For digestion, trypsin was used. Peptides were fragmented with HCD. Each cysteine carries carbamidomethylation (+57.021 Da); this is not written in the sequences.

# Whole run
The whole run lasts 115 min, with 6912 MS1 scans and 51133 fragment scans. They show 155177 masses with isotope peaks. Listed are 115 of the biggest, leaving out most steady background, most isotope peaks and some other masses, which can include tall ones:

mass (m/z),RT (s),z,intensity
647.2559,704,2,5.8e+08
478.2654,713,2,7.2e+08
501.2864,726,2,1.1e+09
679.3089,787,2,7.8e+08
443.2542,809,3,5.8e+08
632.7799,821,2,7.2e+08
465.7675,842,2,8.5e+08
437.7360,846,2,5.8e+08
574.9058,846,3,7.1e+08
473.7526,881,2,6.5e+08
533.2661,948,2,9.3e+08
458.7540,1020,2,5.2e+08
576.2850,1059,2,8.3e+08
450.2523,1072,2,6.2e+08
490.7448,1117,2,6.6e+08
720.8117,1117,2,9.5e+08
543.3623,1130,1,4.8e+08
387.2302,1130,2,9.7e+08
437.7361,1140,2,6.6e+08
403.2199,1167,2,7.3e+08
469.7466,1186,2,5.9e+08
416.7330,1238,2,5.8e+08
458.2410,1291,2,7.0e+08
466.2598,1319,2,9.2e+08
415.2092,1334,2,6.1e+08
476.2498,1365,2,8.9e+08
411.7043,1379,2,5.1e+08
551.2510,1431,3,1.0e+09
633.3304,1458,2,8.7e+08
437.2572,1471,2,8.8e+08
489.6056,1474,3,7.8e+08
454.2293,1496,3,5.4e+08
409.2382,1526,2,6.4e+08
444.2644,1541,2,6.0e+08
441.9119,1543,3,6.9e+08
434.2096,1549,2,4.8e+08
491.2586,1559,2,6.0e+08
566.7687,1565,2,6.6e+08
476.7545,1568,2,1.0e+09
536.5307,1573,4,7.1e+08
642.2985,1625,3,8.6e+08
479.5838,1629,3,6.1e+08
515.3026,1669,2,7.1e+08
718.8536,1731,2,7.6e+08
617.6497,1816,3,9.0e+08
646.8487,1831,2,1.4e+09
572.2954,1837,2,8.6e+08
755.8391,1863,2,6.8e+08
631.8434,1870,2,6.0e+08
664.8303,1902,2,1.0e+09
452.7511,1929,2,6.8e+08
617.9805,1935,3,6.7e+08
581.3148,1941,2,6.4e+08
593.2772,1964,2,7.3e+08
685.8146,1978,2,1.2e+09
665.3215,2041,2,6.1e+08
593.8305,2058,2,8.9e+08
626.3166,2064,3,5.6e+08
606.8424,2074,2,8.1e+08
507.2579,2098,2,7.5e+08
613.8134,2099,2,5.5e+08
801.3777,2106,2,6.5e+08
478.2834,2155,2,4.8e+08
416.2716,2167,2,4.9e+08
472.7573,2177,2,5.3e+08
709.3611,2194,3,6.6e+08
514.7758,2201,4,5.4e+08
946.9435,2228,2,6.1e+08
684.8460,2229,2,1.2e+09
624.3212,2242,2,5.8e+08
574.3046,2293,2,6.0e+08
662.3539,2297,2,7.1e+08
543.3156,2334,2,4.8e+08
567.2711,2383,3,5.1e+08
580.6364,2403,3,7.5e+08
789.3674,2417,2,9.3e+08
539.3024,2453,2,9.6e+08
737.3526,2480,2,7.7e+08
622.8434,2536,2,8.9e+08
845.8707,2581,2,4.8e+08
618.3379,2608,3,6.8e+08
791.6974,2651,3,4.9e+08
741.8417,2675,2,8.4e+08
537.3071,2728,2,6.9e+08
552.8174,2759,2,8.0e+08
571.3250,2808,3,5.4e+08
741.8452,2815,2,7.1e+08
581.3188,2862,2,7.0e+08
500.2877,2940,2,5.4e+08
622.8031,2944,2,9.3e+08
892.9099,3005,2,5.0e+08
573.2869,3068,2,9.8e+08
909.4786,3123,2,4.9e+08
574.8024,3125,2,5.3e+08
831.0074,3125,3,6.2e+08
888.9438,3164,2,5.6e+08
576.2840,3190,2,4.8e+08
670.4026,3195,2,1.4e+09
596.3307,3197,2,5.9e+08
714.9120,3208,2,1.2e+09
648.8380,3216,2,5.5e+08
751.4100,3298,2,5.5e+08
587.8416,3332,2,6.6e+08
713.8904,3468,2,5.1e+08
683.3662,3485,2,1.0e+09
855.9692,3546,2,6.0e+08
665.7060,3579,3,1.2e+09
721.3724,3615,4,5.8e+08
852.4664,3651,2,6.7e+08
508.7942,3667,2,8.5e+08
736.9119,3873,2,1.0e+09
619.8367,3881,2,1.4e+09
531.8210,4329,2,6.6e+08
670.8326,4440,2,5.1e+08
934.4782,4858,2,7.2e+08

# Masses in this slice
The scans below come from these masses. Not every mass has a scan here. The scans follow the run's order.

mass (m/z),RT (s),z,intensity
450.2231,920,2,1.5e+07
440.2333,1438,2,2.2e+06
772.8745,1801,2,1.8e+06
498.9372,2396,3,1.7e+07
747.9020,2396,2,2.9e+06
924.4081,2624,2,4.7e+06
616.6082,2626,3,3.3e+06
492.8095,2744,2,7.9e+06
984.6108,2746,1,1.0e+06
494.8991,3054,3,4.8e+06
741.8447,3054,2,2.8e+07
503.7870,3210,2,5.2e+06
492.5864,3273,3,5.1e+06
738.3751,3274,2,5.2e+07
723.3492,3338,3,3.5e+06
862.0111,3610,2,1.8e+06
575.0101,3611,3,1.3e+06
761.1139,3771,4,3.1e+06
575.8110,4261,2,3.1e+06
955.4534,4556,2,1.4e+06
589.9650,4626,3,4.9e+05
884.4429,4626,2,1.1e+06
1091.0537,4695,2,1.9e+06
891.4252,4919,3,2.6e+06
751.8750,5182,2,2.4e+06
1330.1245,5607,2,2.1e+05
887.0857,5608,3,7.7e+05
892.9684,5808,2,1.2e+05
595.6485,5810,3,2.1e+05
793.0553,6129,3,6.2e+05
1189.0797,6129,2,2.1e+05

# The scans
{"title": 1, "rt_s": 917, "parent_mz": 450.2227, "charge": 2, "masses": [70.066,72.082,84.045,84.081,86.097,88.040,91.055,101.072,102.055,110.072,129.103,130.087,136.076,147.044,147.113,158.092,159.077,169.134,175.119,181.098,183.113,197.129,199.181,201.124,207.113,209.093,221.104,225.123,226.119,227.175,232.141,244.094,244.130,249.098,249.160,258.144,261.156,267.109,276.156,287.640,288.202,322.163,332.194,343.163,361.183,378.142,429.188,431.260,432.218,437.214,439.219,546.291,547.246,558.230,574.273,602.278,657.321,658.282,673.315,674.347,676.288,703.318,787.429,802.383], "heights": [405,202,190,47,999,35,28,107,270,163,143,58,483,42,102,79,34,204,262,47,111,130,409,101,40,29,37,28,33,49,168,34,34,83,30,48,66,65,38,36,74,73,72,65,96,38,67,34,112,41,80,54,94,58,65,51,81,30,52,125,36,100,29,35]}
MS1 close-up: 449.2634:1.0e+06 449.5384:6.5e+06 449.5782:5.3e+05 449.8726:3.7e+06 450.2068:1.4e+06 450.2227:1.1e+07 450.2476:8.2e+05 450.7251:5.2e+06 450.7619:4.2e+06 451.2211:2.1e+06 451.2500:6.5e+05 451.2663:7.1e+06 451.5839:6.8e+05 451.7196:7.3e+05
Peak identities:
| m/z | ion |
|---|---|
| 175.12 | y1 +R |
| 437.21 | y3 +FD |
| 574.27 | y4 +H |
| 287.64 | y4(2+) |
| 703.32 | y5 +E |
| 802.38 | y6 +V |
| 197.13 | b2 +PV |
| 158.09 | y1-NH3 |
| 169.13 | a2 |
| 70.07 | immonium P |
| 72.08 | immonium V |
| 84.05 | immonium E-H2O |
| 88.04 | immonium D |
| 102.06 | immonium E |
| 110.07 | immonium H |
ID: PVEHFDR
Probability: 75%
Runners-up: n/a

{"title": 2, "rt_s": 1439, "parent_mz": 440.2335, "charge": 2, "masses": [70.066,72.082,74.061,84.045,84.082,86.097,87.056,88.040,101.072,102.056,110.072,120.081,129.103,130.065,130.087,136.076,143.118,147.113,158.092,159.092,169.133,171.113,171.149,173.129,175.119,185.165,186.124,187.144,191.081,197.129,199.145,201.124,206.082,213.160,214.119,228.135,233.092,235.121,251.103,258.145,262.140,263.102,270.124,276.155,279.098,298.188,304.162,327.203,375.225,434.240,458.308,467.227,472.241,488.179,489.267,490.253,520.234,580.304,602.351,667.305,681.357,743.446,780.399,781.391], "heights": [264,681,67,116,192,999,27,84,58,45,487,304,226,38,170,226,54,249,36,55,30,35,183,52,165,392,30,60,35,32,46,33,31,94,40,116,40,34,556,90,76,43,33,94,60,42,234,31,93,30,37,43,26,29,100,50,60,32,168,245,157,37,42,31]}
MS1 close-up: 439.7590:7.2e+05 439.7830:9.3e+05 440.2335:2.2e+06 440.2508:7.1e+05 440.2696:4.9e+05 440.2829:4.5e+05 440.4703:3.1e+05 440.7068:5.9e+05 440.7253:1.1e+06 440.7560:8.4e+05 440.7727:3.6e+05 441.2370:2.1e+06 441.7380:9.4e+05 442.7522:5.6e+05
Peak identities:
| m/z | ion |
|---|---|
| 175.12 | y1 +R |
| 304.16 | y2 +E |
| 520.23 | y4 +TD |
| 667.31 | y5 +F |
| 213.16 | b2 +VI |
| 158.09 | y1-NH3 |
| 185.17 | a2 |
| 72.08 | immonium V |
| 74.06 | immonium T |
| 84.05 | immonium E-H2O |
| 86.10 | immonium L/I |
| 88.04 | immonium D |
| 102.06 | immonium E |
| 120.08 | immonium F |
ID: VIFTDER
Probability: 95%
Runners-up: n/a

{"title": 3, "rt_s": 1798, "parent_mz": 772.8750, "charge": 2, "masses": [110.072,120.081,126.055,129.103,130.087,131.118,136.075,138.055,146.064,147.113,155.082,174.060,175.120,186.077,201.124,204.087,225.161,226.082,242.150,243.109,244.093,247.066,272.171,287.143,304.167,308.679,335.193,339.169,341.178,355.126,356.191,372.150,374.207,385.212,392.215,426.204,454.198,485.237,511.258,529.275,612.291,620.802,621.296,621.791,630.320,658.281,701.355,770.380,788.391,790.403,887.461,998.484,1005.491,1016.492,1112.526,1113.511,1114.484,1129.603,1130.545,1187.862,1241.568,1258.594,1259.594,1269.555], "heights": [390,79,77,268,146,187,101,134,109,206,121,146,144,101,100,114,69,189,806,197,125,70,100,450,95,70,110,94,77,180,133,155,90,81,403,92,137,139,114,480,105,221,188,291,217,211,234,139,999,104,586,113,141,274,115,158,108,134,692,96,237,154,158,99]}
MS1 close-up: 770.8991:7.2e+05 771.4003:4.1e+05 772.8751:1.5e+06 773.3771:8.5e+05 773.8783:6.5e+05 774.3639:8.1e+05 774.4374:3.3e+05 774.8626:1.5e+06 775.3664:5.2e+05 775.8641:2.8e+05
Peak identities:
| m/z | ion |
|---|---|
| 147.11 | y1 +K |
| 335.19 | y3 +ST |
| 392.22 | y4 +G |
| 529.28 | y5 +H |
| 630.32 | y6 +T |
| 701.36 | y7 +A |
| 788.39 | y8 +S |
| 887.46 | y9 +V |
| 1016.49 | y10 +E |
| 1130.55 | y11 +N |
| 1258.59 | y12 +Q |
| 174.06 | b1 +[+42.0106]-M |
| 287.14 | b2 +I |
| 658.28 | b5 +QNE |
| 129.10 | y1-H2O |
| 130.09 | y1-NH3 |
| 374.21 | y4-H2O |
| 511.26 | y5-H2O |
| 770.38 | y8-H2O |
| 998.48 | y10-H2O |
| 1112.53 | y11-H2O |
| 1113.51 | y11-NH3 |
| 1241.57 | y12-NH3 |
| 620.80 | y12-H2O(2+) |
| 621.30 | y12-NH3(2+) |
| 146.06 | a1 |
| 226.08 | int. NE-H2O |
| 242.15 | int. IQ |
| 243.11 | int. QN |
| 244.09 | int. NE |
| 356.19 | int. IQN |
| 372.15 | int. QNE |
| 485.24 | int. IQNE |
| 110.07 | immonium H |
| 1259.59 | y12 M+1 |
ID: [+42.0106]-MIQNEVSATHGSTK
Probability: 99%
Runners-up: n/a

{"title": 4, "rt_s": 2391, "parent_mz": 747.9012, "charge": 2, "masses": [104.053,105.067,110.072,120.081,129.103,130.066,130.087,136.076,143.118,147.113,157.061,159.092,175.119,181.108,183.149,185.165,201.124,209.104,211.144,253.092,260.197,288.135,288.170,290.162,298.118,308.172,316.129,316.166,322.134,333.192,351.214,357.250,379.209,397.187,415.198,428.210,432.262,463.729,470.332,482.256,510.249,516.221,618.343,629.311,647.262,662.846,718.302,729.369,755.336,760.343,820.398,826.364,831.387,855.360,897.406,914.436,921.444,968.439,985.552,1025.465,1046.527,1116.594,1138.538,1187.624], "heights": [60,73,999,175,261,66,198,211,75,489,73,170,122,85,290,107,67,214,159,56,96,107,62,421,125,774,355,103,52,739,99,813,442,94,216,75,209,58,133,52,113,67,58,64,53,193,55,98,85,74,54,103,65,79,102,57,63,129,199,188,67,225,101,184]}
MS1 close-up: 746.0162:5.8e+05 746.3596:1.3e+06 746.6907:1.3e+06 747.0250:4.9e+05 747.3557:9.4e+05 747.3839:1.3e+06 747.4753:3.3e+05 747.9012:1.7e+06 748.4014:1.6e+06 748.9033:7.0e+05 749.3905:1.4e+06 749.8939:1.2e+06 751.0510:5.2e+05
Peak identities:
| m/z | ion |
|---|---|
| 147.11 | y1 +K |
| 260.20 | y2 +I |
| 357.25 | y3 +P |
| 470.33 | y4 +I |
| 985.55 | y10 |
| 1116.59 | y11 +M |
| 1187.62 | y12 +A |
| 662.85 | y13(2+) +H |
| 308.17 | b3 +GIH |
| 379.21 | b4 +A |
| 510.25 | b5 +M |
| 755.34 | b8 +GGM |
| 826.36 | b9 +A |
| 897.41 | b10 +A |
| 1025.47 | b11 +Q |
| 1138.54 | b12 +I |
| 129.10 | y1-H2O |
| 130.09 | y1-NH3 |
| 290.16 | b3-H2O |
| 143.12 | a2 |
| 351.21 | a4 |
| 482.26 | a5 |
| 181.11 | int. HA-CO |
| 183.15 | int. IP-CO |
| 209.10 | int. HA |
| 211.14 | int. IP |
| 104.05 | immonium M |
| 110.07 | immonium H |
ID: GIHAMGGMAAQIPIK
Probability: 99%
Runners-up: n/a

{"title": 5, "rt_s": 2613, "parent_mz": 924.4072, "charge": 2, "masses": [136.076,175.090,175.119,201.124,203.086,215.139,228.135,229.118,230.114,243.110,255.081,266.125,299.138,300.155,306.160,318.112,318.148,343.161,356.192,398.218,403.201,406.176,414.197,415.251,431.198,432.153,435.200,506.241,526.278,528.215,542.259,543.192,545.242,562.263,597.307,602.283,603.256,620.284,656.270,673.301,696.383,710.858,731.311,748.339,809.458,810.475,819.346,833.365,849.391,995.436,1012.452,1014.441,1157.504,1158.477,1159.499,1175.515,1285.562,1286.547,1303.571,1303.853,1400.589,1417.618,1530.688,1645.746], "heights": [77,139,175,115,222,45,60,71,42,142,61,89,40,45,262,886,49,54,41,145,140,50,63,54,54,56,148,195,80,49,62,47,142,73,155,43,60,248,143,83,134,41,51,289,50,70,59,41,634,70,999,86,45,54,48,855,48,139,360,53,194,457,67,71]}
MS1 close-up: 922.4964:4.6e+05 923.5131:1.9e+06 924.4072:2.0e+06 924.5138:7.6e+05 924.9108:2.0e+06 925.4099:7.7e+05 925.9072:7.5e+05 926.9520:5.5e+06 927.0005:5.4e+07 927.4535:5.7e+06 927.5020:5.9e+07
Peak identities:
| m/z | ion |
|---|---|
| 175.12 | y1 +R |
| 306.16 | y2 +M |
| 435.20 | y3 +E |
| 506.24 | y4 +A |
| 620.28 | y5 +N |
| 748.34 | y6 +Q |
| 849.39 | y7 +T |
| 1012.45 | y8 +Y |
| 1175.52 | y9 +Y |
| 1303.57 | y10 +Q |
| 1417.62 | y11 +N |
| 1530.69 | y12 +L |
| 1645.75 | y13 +D |
| 203.09 | b2 +MA |
| 318.11 | b3 +D |
| 431.20 | b4 +L |
| 545.24 | b5 +N |
| 673.30 | b6 +Q |
| 603.26 | y5-NH3 |
| 731.31 | y6-NH3 |
| 995.44 | y8-NH3 |
| 1157.50 | y9-H2O |
| 1158.48 | y9-NH3 |
| 1285.56 | y10-H2O |
| 1286.55 | y10-NH3 |
| 1400.59 | y11-NH3 |
| 528.22 | b5-NH3 |
| 656.27 | b6-NH3 |
| 819.35 | b7-NH3 |
| 175.09 | a2 |
| 403.20 | a4 |
| 201.12 | int. DL-CO |
| 228.14 | int. LN |
| 229.12 | int. DL |
| 230.11 | int. TQ |
| 243.11 | int. NQ |
| 300.16 | int. ADL |
| 343.16 | int. DLN |
| 356.19 | int. LNQ |
| 406.18 | int. NQY |
| 414.20 | int. ADLN |
| 136.08 | immonium Y |
ID: MADLNQYYTQNAEMR
Probability: 99%
Runners-up: n/a

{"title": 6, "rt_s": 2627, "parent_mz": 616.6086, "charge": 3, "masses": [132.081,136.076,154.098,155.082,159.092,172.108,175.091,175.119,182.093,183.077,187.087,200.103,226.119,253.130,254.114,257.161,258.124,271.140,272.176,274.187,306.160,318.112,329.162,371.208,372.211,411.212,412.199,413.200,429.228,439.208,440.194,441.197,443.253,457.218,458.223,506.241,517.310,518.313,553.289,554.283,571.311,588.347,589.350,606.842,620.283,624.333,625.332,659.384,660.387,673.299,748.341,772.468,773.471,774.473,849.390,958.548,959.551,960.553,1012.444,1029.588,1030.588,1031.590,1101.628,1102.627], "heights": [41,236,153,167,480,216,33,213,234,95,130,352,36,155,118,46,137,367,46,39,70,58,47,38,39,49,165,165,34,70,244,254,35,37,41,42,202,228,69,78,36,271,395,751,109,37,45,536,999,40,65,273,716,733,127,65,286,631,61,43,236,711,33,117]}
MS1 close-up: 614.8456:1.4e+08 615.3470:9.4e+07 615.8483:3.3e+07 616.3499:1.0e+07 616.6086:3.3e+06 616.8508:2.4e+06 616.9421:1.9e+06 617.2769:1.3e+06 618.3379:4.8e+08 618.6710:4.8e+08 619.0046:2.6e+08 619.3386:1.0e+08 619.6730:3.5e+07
The same neutral mass as scan 5, in a different charge state and at about the same time. Recurring here: scan 5's b6, y1, y2, y4, y5, y6, y7 and y8.
Peak identities:
| m/z | ion |
|---|---|
| 175.12 | y1 +R |
| 306.16 | y2 +M |
| 506.24 | y4 +AE |
| 620.28 | y5 +N |
| 748.34 | y6 +Q |
| 849.39 | y7 +T |
| 1012.44 | y8 +Y |
| 318.11 | b3 +MAD |
| 673.30 | b6 +LNQ |
| 175.09 | a2 |
| 136.08 | immonium Y |
ID: MADLNQYYTQNAEMR
Probability: 90%
Runners-up: n/a

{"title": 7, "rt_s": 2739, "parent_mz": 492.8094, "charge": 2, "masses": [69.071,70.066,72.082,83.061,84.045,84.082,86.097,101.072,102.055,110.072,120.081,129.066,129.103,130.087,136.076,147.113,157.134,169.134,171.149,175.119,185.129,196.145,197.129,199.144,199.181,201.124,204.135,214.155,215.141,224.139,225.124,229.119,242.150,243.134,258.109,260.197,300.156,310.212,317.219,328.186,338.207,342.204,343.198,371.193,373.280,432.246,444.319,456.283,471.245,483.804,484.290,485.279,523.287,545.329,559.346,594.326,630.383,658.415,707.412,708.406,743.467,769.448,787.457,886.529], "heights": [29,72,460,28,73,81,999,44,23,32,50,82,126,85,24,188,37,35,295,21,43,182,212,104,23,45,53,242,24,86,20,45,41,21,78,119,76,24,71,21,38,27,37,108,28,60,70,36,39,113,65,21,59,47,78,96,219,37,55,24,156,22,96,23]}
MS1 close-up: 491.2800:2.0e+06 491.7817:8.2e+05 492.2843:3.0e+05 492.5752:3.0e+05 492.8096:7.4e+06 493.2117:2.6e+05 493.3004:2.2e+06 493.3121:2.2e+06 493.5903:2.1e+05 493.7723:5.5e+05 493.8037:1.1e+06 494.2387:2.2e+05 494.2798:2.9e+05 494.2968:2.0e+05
Peak identities:
| m/z | ion |
|---|---|
| 147.11 | y1 +K |
| 260.20 | y2 +L |
| 373.28 | y3 +L |
| 444.32 | y4 +A |
| 559.35 | y5 +D |
| 630.38 | y6 +A |
| 743.47 | y7 +I |
| 242.15 | b2 +QI |
| 129.10 | y1-H2O |
| 130.09 | y1-NH3 |
| 224.14 | b2-H2O |
| 225.12 | b2-NH3 |
| 338.21 | b3-NH3 |
| 523.29 | b5-H2O |
| 594.33 | b6-H2O |
| 707.41 | b7-H2O |
| 101.07 | a1 |
| 214.16 | a2 |
| 483.80 | prec-H2O(2+) |
| 484.29 | prec-NH3(2+) |
| 157.13 | int. IA-CO |
| 185.13 | int. IA |
| 258.11 | int. ADA |
| 300.16 | int. IAD |
| 371.19 | int. IADA |
| 84.05 | immonium Q-NH3 |
| 84.08 | immonium K-NH3 |
| 86.10 | immonium L/I |
ID: QIIADALLK
Probability: 99%
Runners-up: n/a
Probable co-eluting peptide: VVEIIDLGK (2+, m/z 493.30): b2 199.14, y2 204.14, y3 317.22, b3 328.19, y4 432.25, y5 545.33, y6 658.42, y7 787.46, y8 886.53

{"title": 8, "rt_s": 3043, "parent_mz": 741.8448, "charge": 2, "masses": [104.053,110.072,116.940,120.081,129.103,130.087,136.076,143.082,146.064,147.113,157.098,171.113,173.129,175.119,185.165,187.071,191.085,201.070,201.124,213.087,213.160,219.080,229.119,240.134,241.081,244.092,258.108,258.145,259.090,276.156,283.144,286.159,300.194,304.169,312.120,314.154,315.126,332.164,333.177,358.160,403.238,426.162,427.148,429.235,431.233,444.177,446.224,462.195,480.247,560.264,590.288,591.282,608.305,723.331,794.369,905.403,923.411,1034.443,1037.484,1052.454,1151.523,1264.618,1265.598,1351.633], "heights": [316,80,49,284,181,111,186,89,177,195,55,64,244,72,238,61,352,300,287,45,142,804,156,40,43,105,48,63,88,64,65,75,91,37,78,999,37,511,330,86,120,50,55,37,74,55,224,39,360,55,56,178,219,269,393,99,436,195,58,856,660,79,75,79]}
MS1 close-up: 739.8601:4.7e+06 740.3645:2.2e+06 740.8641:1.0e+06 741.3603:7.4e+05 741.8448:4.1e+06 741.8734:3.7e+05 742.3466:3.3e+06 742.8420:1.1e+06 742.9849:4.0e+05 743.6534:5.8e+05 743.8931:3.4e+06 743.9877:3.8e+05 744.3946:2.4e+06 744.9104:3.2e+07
Peak identities:
| m/z | ion |
|---|---|
| 147.11 | y1 +K |
| 276.16 | y2 +E |
| 333.18 | y3 +G |
| 480.25 | y4 +F |
| 608.31 | y5 +Q |
| 723.33 | y6 +D |
| 794.37 | y7 +A |
| 923.41 | y8 +E |
| 1052.45 | y9 +E |
| 1151.52 | y10 +V |
| 1264.62 | y11 +I |
| 1351.63 | y12 +S |
| 219.08 | b2 +MS |
| 332.16 | b3 +I |
| 431.23 | b4 +V |
| 129.10 | y1-H2O |
| 130.09 | y1-NH3 |
| 258.15 | y2-H2O |
| 590.29 | y5-H2O |
| 591.28 | y5-NH3 |
| 905.40 | y8-H2O |
| 1034.44 | y9-H2O |
| 201.07 | b2-H2O |
| 314.15 | b3-H2O |
| 191.09 | a2 |
| 304.17 | a3 |
| 403.24 | a4 |
| 173.13 | int. SI-CO |
| 185.17 | int. IV-CO |
| 187.07 | int. AD |
| 201.12 | int. SI |
| 213.16 | int. IV |
| 229.12 | int. VE |
| 244.09 | int. DQ |
| 300.19 | int. SIV |
| 358.16 | int. VEE |
| 429.24 | int. SIVE |
| 104.05 | immonium M |
| 120.08 | immonium F |
ID: MSIVEEADQFGEK
Probability: 99%
Runners-up: n/a

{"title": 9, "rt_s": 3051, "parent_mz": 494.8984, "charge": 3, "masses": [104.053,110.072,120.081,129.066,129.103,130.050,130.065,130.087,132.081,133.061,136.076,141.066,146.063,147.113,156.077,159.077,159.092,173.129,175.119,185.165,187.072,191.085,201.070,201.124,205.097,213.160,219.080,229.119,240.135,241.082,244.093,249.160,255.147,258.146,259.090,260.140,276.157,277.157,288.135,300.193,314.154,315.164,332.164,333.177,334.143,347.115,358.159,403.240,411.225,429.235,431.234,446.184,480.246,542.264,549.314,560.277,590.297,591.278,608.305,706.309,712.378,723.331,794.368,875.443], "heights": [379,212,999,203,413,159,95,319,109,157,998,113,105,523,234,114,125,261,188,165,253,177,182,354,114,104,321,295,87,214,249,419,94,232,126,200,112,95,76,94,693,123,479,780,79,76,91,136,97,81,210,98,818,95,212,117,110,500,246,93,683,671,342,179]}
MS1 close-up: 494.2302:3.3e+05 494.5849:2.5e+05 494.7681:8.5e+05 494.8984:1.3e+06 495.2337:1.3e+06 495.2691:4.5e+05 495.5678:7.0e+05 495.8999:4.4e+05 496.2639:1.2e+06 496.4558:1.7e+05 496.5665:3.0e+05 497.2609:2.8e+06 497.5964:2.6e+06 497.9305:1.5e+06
The same neutral mass as scan 8, at another charge and at about the same time. Shared peaks include scan 8's b4, y1, y2, y3, y4, y5, y6 and y7.
Peak identities:
| m/z | ion |
|---|---|
| 147.11 | y1 +K |
| 276.16 | y2 +E |
| 333.18 | y3 +G |
| 480.25 | y4 +F |
| 608.31 | y5 +Q |
| 723.33 | y6 +D |
| 794.37 | y7 +A |
| 219.08 | b2 +MS |
| 332.16 | b3 +I |
| 431.23 | b4 +V |
| 560.28 | b5 +E |
| 129.10 | y1-H2O |
| 130.09 | y1-NH3 |
| 258.15 | y2-H2O |
| 315.16 | y3-H2O |
| 590.30 | y5-H2O |
| 591.28 | y5-NH3 |
| 706.31 | y6-NH3 |
| 201.07 | b2-H2O |
| 314.15 | b3-H2O |
| 542.26 | b5-H2O |
| 191.09 | a2 |
| 403.24 | a4 |
| 159.08 | int. AD-CO |
| 173.13 | int. SI-CO |
| 185.17 | int. IV-CO |
| 187.07 | int. AD |
| 201.12 | int. SI |
| 205.10 | int. FG |
| 213.16 | int. IV |
| 229.12 | int. VE |
| 244.09 | int. DQ |
| 300.19 | int. SIV |
| 334.14 | int. FGE |
| 358.16 | int. VEE |
| 429.24 | int. SIVE |
| 104.05 | immonium M |
| 120.08 | immonium F |
ID: MSIVEEADQFGEK
Probability: 99%
Runners-up: n/a

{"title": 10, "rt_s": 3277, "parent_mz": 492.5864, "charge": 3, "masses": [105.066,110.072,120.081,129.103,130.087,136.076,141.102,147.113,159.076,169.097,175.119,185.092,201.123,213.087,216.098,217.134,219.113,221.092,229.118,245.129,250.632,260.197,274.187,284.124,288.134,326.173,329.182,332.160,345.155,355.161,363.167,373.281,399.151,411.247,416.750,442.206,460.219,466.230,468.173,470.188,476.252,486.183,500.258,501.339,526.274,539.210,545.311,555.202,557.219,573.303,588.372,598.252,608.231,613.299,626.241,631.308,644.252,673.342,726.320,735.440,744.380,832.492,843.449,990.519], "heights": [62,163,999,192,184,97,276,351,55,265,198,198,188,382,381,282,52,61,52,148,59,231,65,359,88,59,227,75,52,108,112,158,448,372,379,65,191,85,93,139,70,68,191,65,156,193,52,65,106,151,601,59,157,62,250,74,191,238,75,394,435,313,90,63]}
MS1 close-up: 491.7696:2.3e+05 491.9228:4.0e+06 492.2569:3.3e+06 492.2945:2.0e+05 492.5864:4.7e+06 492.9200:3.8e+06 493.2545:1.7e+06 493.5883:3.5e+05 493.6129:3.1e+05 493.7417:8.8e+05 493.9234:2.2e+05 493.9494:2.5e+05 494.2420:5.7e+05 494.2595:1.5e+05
Peak identities:
| m/z | ion |
|---|---|
| 147.11 | y1 +K |
| 260.20 | y2 +L |
| 373.28 | y3 +I |
| 501.34 | y4 +Q |
| 588.37 | y5 +S |
| 735.44 | y6 +F |
| 832.49 | y7 +P |
| 416.75 | y7(2+) |
| 169.10 | b2 +AP |
| 355.16 | b4 +AD |
| 470.19 | b5 +D |
| 557.22 | b6 +S |
| 644.25 | b7 +S |
| 129.10 | y1-H2O |
| 130.09 | y1-NH3 |
| 539.21 | b6-H2O |
| 626.24 | b7-H2O |
| 141.10 | a2 |
| 185.09 | int. SP |
| 216.10 | int. SQ |
| 217.13 | int. PF-CO |
| 245.13 | int. PF |
| 284.12 | int. PAD |
| 329.18 | int. SQI |
| 332.16 | int. SPF |
| 345.16 | int. FSQ-H2O |
| 363.17 | int. FSQ |
| 399.15 | int. PADD |
| 460.22 | int. PFSQ |
| 476.25 | int. FSQI |
| 486.18 | int. PADDS |
| 573.30 | int. PFSQI |
| 120.08 | immonium F |
ID: APADDSSPFSQILK
Probability: 99%
Runners-up: n/a

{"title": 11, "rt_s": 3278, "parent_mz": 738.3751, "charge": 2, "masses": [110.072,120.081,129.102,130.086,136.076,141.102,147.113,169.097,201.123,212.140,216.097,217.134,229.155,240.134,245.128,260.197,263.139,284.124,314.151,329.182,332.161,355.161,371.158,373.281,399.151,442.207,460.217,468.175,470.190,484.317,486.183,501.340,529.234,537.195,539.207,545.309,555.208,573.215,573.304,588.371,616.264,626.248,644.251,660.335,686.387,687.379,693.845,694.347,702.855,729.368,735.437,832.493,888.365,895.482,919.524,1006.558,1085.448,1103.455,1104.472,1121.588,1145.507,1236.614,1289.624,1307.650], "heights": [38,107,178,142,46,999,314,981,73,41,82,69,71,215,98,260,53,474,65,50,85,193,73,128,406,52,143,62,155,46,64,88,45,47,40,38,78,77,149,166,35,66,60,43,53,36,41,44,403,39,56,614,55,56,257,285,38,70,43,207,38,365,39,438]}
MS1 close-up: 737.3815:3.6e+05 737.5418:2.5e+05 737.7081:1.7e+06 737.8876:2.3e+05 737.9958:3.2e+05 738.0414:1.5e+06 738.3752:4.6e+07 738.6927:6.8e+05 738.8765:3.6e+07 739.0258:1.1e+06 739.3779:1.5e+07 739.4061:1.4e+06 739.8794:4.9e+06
Same neutral mass as scan 10, in a different charge state and at about the same time. Recurring here: that scan's b7, y1, y2, y3, y4, y5, y6 and y7.
Peak identities:
| m/z | ion |
|---|---|
| 147.11 | y1 +K |
| 260.20 | y2 +L |
| 373.28 | y3 +I |
| 501.34 | y4 +Q |
| 588.37 | y5 +S |
| 735.44 | y6 +F |
| 832.49 | y7 +P |
| 919.52 | y8 +S |
| 1006.56 | y9 +S |
| 1121.59 | y10 +D |
| 1236.61 | y11 +D |
| 1307.65 | y12 +A |
| 702.86 | y13(2+) +P |
| 169.10 | b2 +AP |
| 240.13 | b3 +A |
| 355.16 | b4 +D |
| 470.19 | b5 +D |
| 644.25 | b7 +SS |
| 1103.46 | b11 |
| 129.10 | y1-H2O |
| 130.09 | y1-NH3 |
| 484.32 | y4-NH3 |
| 693.85 | y13-H2O(2+) |
| 694.35 | y13-NH3(2+) |
| 539.21 | b6-H2O |
| 626.25 | b7-H2O |
| 1085.45 | b11-H2O |
| 141.10 | a2 |
| 212.14 | a3 |
| 729.37 | prec-H2O(2+) |
| 216.10 | int. SQ |
| 217.13 | int. PF-CO |
| 245.13 | int. PF |
| 284.12 | int. PAD |
| 314.15 | int. SPF-H2O |
| 329.18 | int. SQI |
| 332.16 | int. SPF |
| 399.15 | int. PADD |
| 460.22 | int. PFSQ |
| 486.18 | int. PADDS |
| 573.22 | int. PADDSS |
| 573.30 | int. PFSQI |
| 686.39 | int. PFSQIL |
| 120.08 | immonium F |
ID: APADDSSPFSQILK
Probability: 99%
Runners-up: n/a

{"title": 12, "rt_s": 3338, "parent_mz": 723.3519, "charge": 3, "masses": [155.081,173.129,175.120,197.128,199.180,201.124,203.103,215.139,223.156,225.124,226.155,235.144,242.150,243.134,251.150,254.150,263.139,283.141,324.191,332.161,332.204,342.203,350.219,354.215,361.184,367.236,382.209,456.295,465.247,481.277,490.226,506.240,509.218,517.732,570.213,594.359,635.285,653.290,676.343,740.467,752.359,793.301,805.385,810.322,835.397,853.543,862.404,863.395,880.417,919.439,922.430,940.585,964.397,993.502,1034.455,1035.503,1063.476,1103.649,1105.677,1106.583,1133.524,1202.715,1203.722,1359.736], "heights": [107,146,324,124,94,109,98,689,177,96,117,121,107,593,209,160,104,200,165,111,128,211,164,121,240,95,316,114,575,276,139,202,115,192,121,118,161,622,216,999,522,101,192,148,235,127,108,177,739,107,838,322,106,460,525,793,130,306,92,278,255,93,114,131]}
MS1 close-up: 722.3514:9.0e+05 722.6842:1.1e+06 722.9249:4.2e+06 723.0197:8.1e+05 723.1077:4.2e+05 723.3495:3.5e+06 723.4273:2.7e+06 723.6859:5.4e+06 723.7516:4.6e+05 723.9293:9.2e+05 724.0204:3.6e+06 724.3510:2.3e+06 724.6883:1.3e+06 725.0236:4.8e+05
Peak identities:
| m/z | ion |
|---|---|
| 175.12 | y1 +R |
| 506.24 | y4 +AME |
| 635.29 | y5 +E |
| 835.40 | y7 +IS |
| 922.43 | y8 +S |
| 251.15 | b2 +HI |
| 350.22 | b3 +V |
| 465.25 | b4 +D |
| 676.34 | b6 +PN |
| 805.39 | b7 +E |
| 1034.46 | b9 +ND |
| 517.73 | b9(2+) |
| 1133.52 | b10 +V |
| 509.22 | b9-NH3(2+) |
| 223.16 | a2 |
| 570.21 | int. PNEND |
ID: HIVDPNENDVISISEAMER
Probability: 99%
Runners-up: n/a

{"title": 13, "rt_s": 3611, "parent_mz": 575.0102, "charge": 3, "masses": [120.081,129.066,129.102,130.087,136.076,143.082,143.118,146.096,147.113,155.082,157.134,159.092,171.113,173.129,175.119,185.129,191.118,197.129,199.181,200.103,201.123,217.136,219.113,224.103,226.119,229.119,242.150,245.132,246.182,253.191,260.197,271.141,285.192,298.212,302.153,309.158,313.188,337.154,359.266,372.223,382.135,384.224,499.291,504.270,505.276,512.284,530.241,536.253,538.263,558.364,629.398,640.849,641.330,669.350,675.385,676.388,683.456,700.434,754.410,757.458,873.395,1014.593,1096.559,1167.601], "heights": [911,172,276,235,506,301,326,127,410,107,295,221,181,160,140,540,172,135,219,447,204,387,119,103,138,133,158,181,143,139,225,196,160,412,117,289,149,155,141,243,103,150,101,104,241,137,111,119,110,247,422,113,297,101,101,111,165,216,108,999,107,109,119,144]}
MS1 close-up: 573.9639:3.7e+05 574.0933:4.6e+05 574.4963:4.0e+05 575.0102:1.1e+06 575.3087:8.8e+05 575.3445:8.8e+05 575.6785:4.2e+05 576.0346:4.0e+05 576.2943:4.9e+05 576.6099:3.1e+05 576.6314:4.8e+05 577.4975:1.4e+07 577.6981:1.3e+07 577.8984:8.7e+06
Peak identities:
| m/z | ion |
|---|---|
| 147.11 | y1 +K |
| 246.18 | y2 +V |
| 359.27 | y3 +L |
| 558.36 | y5 +AQ |
| 629.40 | y6 +A |
| 700.43 | y7 +A |
| 757.46 | y8 +G |
| 1014.59 | y11 +SGL |
| 185.13 | b2 +IA |
| 298.21 | b3 +I |
| 129.10 | y1-H2O |
| 130.09 | y1-NH3 |
| 499.29 | y11-NH3(2+) |
| 157.13 | a2 |
| 200.10 | int. GAA |
| 242.15 | int. LGA |
| 271.14 | int. AAQ |
| 313.19 | int. AQL |
| 384.22 | int. AAQL |
ID: IAIIGSGPSGLGAAAQLVK
Probability: 99%
Runners-up: n/a

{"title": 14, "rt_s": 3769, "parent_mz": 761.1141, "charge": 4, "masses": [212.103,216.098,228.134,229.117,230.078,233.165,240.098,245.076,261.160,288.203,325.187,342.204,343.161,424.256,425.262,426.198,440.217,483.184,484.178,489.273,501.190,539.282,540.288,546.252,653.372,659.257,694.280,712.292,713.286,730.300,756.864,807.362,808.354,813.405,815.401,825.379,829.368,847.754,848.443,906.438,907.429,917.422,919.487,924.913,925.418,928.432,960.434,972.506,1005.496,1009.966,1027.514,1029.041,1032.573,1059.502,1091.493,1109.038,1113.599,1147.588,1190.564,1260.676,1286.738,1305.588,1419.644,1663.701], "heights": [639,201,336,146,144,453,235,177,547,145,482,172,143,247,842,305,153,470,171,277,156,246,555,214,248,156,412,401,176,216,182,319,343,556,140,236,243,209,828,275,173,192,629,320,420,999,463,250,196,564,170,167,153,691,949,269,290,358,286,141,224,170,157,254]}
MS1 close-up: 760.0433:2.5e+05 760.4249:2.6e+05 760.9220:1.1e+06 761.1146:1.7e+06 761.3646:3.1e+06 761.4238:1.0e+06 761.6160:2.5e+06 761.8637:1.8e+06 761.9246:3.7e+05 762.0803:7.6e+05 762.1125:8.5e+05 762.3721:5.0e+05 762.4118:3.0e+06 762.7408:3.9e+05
Peak identities:
| m/z | ion |
|---|---|
| 288.20 | y2 +LR |
| 425.26 | y3 +H |
| 540.29 | y4 +D |
| 653.37 | y5 +I |
| 813.41 | y6 +C |
| 928.43 | y7 +D |
| 1091.49 | y8 +Y |
| 546.25 | y8(2+) |
| 1190.56 | y9 +V |
| 1305.59 | y10 +D |
| 1419.64 | y11 +N |
| 1663.70 | y13 +DE |
| 924.91 | y15(2+) +GK |
| 960.43 | y16(2+) +A |
| 1009.97 | y17(2+) +V |
| 1059.50 | y18(2+) +V |
| 1109.04 | y19(2+) +V |
| 815.40 | y21(3+) +NL |
| 847.75 | y22(3+) +P |
| 501.19 | b5 |
| 712.29 | b7 +PN |
| 825.38 | b8 +L |
| 240.10 | b3-NH3 |
| 483.18 | b5-H2O |
| 694.28 | b7-H2O |
| 807.36 | b8-H2O |
| 808.35 | b8-NH3 |
| 906.44 | b9-H2O |
| 1005.50 | b10-H2O |
| 756.86 | prec-NH3(4+) |
| 212.10 | int. PN |
| 228.13 | int. NL |
| 229.12 | int. ID |
| 230.08 | int. ND |
| 245.08 | int. ED |
| 325.19 | int. PNL |
| 424.26 | int. PNLV |
| 440.22 | int. DPNL |
| 925.42 | y15(2+) M+1 |
ID: QGAEDPNLVVVAGKDENDVYDCIDHLR
Probability: 99%
Runners-up: n/a

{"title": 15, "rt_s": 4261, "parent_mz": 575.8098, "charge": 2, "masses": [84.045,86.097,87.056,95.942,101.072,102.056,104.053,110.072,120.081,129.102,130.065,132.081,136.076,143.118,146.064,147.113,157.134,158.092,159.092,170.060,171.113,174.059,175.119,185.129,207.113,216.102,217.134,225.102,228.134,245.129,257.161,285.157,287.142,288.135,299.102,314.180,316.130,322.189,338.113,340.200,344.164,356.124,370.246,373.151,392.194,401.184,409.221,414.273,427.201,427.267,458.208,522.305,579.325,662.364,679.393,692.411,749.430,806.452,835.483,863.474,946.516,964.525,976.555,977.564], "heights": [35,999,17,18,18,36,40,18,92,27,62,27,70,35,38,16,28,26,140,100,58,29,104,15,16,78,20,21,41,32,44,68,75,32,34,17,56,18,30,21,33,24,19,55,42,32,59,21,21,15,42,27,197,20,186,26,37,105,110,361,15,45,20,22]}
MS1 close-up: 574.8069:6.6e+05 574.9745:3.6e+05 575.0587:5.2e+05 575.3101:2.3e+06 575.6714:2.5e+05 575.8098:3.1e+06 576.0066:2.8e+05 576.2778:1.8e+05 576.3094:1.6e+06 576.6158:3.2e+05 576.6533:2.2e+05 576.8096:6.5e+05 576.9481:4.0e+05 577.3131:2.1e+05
Peak identities:
| m/z | ion |
|---|---|
| 175.12 | y1 +R |
| 679.39 | y5 |
| 340.20 | y5(2+) |
| 835.48 | y7 +GV |
| 964.53 | y8 +E |
| 316.13 | b2 +WE |
| 373.15 | b3 +G |
| 158.09 | y1-NH3 |
| 662.36 | y5-NH3 |
| 946.52 | y8-H2O |
| 288.14 | a2 |
| 217.13 | int. PF-CO |
| 245.13 | int. PF |
| 392.19 | int. PFF |
| 84.05 | immonium E-H2O |
| 86.10 | immonium L/I |
| 102.06 | immonium E |
| 120.08 | immonium F |
| 159.09 | immonium W |
ID: WEGVPFFLR
Probability: 99%
Runners-up: n/a

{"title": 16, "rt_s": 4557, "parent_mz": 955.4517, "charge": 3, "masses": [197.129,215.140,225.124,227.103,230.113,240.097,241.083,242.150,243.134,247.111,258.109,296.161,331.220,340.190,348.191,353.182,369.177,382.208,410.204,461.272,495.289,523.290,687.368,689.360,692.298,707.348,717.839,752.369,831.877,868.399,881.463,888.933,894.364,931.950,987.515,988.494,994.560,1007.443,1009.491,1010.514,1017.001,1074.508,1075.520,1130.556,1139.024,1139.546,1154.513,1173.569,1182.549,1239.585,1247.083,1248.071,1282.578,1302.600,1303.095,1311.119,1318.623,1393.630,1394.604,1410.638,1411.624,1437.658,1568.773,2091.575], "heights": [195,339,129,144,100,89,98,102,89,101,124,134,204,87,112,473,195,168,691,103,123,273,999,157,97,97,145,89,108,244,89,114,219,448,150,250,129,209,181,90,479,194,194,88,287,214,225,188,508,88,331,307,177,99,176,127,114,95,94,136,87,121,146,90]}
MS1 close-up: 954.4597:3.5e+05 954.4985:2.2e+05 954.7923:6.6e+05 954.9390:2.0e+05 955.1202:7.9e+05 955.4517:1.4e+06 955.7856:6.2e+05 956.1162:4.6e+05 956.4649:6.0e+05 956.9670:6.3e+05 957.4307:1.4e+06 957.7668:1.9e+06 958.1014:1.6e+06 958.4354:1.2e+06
Peak identities:
| m/z | ion |
|---|---|
| 331.22 | y2 +RR |
| 717.84 | y11(2+) |
| 831.88 | y13(2+) +VE |
| 931.95 | y15(2+) +SL |
| 988.49 | y16(2+) +I |
| 1017.00 | y17(2+) +G |
| 1074.51 | y18(2+) +D |
| 1139.02 | y19(2+) +E |
| 1182.55 | y20(2+) +S |
| 1247.08 | y21(2+) +E |
| 1311.12 | y22(2+) +Q |
| 243.13 | b2 +EI |
| 1302.60 | y22-NH3(2+) |
| 225.12 | b2-H2O |
| 353.18 | b3-H2O |
| 215.14 | a2 |
| 1303.10 | y22-NH3(2+) M+1 |
ID: EIQESEDGISLVESEWSQLEEDRR as its M+1 isotope
Probability: 90%
Runners-up: n/a

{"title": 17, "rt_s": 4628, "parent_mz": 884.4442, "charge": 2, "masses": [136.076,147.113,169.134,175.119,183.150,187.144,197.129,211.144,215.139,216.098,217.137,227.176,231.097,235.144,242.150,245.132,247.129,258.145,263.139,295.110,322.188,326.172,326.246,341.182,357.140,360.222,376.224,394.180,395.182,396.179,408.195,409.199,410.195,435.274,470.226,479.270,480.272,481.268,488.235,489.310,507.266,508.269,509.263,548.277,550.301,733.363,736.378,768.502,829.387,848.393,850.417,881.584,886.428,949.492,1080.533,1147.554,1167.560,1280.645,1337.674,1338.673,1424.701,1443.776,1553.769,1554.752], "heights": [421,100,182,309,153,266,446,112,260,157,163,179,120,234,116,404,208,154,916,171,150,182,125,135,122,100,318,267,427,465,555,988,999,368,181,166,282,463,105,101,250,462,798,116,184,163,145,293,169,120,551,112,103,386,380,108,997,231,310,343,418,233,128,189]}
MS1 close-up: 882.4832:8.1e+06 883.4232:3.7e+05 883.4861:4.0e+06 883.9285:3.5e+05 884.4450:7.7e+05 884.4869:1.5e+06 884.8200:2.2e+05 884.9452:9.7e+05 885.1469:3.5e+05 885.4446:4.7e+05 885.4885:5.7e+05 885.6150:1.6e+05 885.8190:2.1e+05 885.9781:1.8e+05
Peak identities:
| m/z | ion |
|---|---|
| 175.12 | y1 +R |
| 322.19 | y2 +F |
| 435.27 | y3 +L |
| 550.30 | y4 +D |
| 736.38 | y5 +W |
| 850.42 | y6 +N |
| 949.49 | y7 +V |
| 1080.53 | y8 +M |
| 1167.56 | y9 +S |
| 1280.65 | y10 +L |
| 1337.67 | y11 +G |
| 1424.70 | y12 +S |
| 215.14 | b2 +LT |
| 488.24 | b5 +ESG |
| 197.13 | b2-H2O |
| 326.17 | b3-H2O |
| 470.23 | b5-H2O |
| 187.14 | a2 |
| 258.15 | int. SGL |
| 1338.67 | y11 M+1 |
ID: LTESGLSMVNWDLFR
Probability: 99%
Runners-up: n/a

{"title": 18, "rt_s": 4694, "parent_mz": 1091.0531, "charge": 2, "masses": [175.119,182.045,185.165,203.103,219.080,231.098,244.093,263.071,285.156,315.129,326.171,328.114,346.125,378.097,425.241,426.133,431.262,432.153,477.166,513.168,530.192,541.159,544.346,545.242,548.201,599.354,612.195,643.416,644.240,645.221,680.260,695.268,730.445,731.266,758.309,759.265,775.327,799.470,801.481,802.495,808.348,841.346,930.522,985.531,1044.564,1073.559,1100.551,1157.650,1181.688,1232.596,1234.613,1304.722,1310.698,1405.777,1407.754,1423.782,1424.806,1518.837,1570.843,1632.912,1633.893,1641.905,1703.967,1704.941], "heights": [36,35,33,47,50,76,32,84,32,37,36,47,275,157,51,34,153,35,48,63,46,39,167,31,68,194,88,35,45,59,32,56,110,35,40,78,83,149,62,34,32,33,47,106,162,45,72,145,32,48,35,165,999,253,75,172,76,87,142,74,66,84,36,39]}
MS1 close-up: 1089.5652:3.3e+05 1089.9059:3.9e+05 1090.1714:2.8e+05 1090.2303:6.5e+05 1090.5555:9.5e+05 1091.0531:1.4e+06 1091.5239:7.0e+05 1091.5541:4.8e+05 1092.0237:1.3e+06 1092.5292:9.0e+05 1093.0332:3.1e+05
Peak identities:
| m/z | ion |
|---|---|
| 431.26 | y4 |
| 544.35 | y5 +L |
| 643.42 | y6 +V |
| 730.45 | y7 +S |
| 801.48 | y8 +A |
| 930.52 | y9 +E |
| 1044.56 | y10 +N |
| 1157.65 | y11 +L |
| 1304.72 | y12 +F |
| 1405.78 | y13 +T |
| 1518.84 | y14 +L |
| 1632.91 | y15 +N |
| 231.10 | b2 +TE |
| 346.13 | b3 +D |
| 477.17 | b4 +M |
| 548.20 | b5 +A |
| 775.33 | b7 +NL |
| 328.11 | b3-H2O |
| 530.19 | b5-H2O |
| 644.24 | b6-H2O |
| 645.22 | b6-NH3 |
| 758.31 | b7-NH3 |
| 203.10 | a2 |
| 285.16 | int. LGN |
| 315.13 | int. NEA |
| 432.15 | int. DMAN |
ID: TEDMANLTFLNEASVLGNLK as its M+1 isotope
Probability: 99%
Runners-up: n/a

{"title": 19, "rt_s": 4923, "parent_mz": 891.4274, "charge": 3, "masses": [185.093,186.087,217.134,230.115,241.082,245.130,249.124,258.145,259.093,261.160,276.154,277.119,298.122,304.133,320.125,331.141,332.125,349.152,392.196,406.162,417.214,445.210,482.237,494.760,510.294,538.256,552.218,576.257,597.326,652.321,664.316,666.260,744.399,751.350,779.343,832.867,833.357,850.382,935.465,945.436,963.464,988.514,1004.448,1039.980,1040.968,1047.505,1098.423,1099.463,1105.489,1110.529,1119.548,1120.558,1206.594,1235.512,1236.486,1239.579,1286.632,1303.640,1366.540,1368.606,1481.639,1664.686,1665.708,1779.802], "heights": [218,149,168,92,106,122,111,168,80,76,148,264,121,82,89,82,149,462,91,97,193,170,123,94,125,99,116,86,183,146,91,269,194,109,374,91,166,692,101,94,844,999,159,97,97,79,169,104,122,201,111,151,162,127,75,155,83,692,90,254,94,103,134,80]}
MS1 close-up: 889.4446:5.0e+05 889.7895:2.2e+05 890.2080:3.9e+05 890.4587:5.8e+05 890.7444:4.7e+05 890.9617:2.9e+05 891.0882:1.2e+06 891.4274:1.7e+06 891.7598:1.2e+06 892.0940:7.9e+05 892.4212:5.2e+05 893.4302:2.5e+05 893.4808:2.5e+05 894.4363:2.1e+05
Peak identities:
| m/z | ion |
|---|---|
| 510.29 | y4 |
| 597.33 | y5 +S |
| 744.40 | y6 +F |
| 988.51 | y8 +PF |
| 494.76 | y8(2+) |
| 1119.55 | y9 +M |
| 1206.59 | y10 +S |
| 1303.64 | y11 +P |
| 652.32 | y11(2+) |
| 552.22 | b6 |
| 666.26 | b7 +N |
| 779.34 | b8 +L |
| 850.38 | b9 +A |
| 963.46 | b10 +L |
| 482.24 | b10(2+) |
| 1110.53 | b11 +F |
| 1239.58 | b12 +E |
| 1368.61 | b13 +E |
| 1286.63 | y11-NH3 |
| 1120.56 | y19-NH3(2+) |
| 833.36 | b9-NH3 |
| 751.35 | a8 |
| 935.47 | a10 |
| 185.09 | int. PS |
| 186.09 | int. AGG |
| 217.13 | int. PF-CO |
| 241.08 | int. EE-H2O |
| 245.13 | int. PF |
| 249.12 | int. FE-CO |
| 259.09 | int. EE |
| 261.16 | int. LF |
| 277.12 | int. FE |
| 392.20 | int. PFF |
| 406.16 | int. FEE |
ID: DAGGNHNLALFEEPSMPFFSSYLK as its M+1 isotope
Probability: 99%
Runners-up: n/a

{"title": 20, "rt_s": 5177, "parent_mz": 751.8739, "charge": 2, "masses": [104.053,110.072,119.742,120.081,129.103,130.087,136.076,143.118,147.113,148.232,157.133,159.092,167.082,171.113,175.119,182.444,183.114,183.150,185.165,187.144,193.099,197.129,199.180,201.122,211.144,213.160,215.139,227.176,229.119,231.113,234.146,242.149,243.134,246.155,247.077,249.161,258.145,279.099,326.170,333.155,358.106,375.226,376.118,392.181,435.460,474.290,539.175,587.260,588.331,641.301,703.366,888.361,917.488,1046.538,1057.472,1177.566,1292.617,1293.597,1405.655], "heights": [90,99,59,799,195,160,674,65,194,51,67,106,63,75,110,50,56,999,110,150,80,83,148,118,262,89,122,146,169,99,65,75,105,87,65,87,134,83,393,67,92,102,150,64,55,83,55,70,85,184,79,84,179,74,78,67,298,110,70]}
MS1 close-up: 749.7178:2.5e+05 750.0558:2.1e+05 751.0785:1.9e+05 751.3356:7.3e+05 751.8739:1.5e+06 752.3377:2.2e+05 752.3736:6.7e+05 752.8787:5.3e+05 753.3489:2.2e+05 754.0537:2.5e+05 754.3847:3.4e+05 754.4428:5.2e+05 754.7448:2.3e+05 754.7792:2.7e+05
Peak identities:
| m/z | ion |
|---|---|
| 147.11 | y1 +K |
| 375.23 | y3 +VE |
| 474.29 | y4 +V |
| 588.33 | y5 +N |
| 703.37 | y6 +D |
| 917.49 | y8 +TI |
| 1046.54 | y9 +E |
| 1177.57 | y10 +M |
| 1292.62 | y11 +D |
| 211.14 | b2 +PI |
| 326.17 | b3 +D |
| 129.10 | y1-H2O |
| 130.09 | y1-NH3 |
| 258.15 | y2-H2O |
| 183.15 | a2 |
| 358.11 | int. DME-H2O |
| 376.12 | int. DME |
| 104.05 | immonium M |
ID: PIDMETIDNVVEK
Probability: 99%
Runners-up: n/a

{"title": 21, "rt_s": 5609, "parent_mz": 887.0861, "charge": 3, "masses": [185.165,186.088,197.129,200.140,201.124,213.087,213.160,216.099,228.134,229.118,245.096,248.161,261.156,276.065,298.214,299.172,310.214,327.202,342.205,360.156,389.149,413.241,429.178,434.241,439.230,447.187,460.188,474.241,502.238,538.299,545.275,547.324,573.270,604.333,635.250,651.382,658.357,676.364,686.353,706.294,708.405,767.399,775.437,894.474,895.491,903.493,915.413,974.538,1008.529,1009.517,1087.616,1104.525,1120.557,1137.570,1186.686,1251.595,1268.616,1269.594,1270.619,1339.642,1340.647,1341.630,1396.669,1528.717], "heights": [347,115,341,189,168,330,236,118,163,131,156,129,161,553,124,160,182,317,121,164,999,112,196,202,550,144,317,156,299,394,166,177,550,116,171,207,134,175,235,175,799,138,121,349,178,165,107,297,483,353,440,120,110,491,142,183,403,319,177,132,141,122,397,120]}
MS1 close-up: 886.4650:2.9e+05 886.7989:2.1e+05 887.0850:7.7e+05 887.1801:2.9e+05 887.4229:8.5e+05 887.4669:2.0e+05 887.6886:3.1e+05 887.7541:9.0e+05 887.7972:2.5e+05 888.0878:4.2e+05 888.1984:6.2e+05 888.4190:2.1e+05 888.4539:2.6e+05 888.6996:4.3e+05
Peak identities:
| m/z | ion |
|---|---|
| 439.23 | y3 +TYR |
| 538.30 | y4 +V |
| 651.38 | y5 +L |
| 708.41 | y6 +G |
| 1008.53 | y8 +NW |
| 1137.57 | y9 +E |
| 1268.62 | y10 +M |
| 1339.64 | y11 +A |
| 1396.67 | y12 +G |
| 276.07 | b2 +CD |
| 389.15 | b3 +L |
| 502.24 | b4 +I |
| 573.27 | b5 +A |
| 686.35 | b6 +I |
| 1251.60 | y10-NH3 |
| 474.24 | a4 |
| 545.28 | a5 |
| 658.36 | a6 |
| 185.17 | int. LV-CO |
| 201.12 | int. VT |
| 213.09 | int. PD |
| 213.16 | int. LV |
| 229.12 | int. DL |
| 298.21 | int. LIA |
| 342.21 | int. DLI |
| 360.16 | int. PDF |
| 413.24 | int. DLIA |
| 447.19 | int. PDFS |
| 635.25 | int. PDFSMG |
| 1340.65 | y11 M+1 |
ID: CDLIAIPDFSMGAMENWGLVTYR
Probability: 99%
Runners-up: n/a

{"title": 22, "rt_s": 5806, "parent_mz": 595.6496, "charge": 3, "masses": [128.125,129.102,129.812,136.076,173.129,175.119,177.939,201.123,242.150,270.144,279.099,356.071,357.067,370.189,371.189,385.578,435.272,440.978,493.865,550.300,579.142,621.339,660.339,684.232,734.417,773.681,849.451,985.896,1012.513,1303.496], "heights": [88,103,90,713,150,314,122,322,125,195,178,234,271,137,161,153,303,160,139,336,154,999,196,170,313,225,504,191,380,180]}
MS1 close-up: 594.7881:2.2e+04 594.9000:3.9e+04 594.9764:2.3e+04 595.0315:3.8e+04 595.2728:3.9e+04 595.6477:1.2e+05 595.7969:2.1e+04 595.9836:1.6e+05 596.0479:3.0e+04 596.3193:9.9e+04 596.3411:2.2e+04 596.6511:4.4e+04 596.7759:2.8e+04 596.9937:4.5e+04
Peak identities:
| m/z | ion |
|---|---|
| 175.12 | y1 +R |
| 435.27 | y3 +FI |
| 550.30 | y4 +D |
| 621.34 | y5 +A |
| 734.42 | y6 +I |
| 849.45 | y7 +D |
| 1012.51 | y8 +Y |
| 201.12 | b2 +LS |
| 660.34 | b6 |
| 270.14 | b3-H2O |
| 173.13 | a2 |
| 242.15 | int. LQ |
| 279.10 | int. YD |
| 136.08 | immonium Y |
ID: LSSLQMIYDIADFIR
Probability: 99%
Runners-up: n/a

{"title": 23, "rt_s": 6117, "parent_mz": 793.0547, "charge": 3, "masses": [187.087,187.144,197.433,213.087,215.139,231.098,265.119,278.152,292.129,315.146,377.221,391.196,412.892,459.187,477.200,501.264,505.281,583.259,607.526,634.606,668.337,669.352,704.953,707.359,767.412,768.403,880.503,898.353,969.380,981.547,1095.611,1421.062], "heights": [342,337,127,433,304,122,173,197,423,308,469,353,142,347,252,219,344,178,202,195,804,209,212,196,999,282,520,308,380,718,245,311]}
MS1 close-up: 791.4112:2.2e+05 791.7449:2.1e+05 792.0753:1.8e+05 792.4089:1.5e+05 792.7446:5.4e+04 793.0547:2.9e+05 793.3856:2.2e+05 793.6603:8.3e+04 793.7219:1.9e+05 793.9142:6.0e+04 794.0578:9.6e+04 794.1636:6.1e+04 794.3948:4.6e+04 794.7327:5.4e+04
Peak identities:
| m/z | ion |
|---|---|
| 278.15 | y2 +MK |
| 377.22 | y3 +V |
| 505.28 | y4 +Q |
| 668.34 | y5 +Y |
| 767.41 | y6 +V |
| 880.50 | y7 +L |
| 981.55 | y8 +T |
| 315.15 | b3 +GAW |
| 187.14 | int. LT-CO |
| 213.09 | int. PD |
| 215.14 | int. LT |
| 265.12 | int. YT |
| 292.13 | int. YQ |
| 391.20 | int. VYQ |
| 477.20 | int. PDYT |
ID: GAWPDYTYEEALTLVYQVMK
Probability: 90%
Runners-up: n/a

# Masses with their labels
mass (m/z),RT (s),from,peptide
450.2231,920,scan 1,PVEHFDR (uncertain)
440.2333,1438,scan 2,VIFTDER
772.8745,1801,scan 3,[+42.0106]-MIQNEVSATHGSTK
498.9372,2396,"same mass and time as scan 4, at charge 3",GIHAMGGMAAQIPIK
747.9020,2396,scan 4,GIHAMGGMAAQIPIK
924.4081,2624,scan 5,MADLNQYYTQNAEMR
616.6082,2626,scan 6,MADLNQYYTQNAEMR
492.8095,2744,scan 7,QIIADALLK
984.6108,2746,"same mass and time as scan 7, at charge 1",QIIADALLK
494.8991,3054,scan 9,MSIVEEADQFGEK
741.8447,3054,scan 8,MSIVEEADQFGEK
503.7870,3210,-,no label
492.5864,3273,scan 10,APADDSSPFSQILK
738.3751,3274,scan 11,APADDSSPFSQILK
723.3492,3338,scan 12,HIVDPNENDVISISEAMER
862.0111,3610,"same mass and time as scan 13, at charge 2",IAIIGSGPSGLGAAAQLVK
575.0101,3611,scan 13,IAIIGSGPSGLGAAAQLVK
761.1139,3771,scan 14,QGAEDPNLVVVAGKDENDVYDCIDHLR
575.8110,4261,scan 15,WEGVPFFLR
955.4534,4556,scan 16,EIQESEDGISLVESEWSQLEEDRR as its M+1 isotope
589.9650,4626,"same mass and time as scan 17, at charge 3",LTESGLSMVNWDLFR
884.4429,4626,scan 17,LTESGLSMVNWDLFR
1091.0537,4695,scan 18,TEDMANLTFLNEASVLGNLK as its M+1 isotope
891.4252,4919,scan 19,DAGGNHNLALFEEPSMPFFSSYLK as its M+1 isotope
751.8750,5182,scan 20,PIDMETIDNVVEK
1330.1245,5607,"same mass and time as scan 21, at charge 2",CDLIAIPDFSMGAMENWGLVTYR
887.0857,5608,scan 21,CDLIAIPDFSMGAMENWGLVTYR
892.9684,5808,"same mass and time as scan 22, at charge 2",LSSLQMIYDIADFIR
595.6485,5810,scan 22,LSSLQMIYDIADFIR
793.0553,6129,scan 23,GAWPDYTYEEALTLVYQVMK
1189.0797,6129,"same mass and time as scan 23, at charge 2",GAWPDYTYEEALTLVYQVMK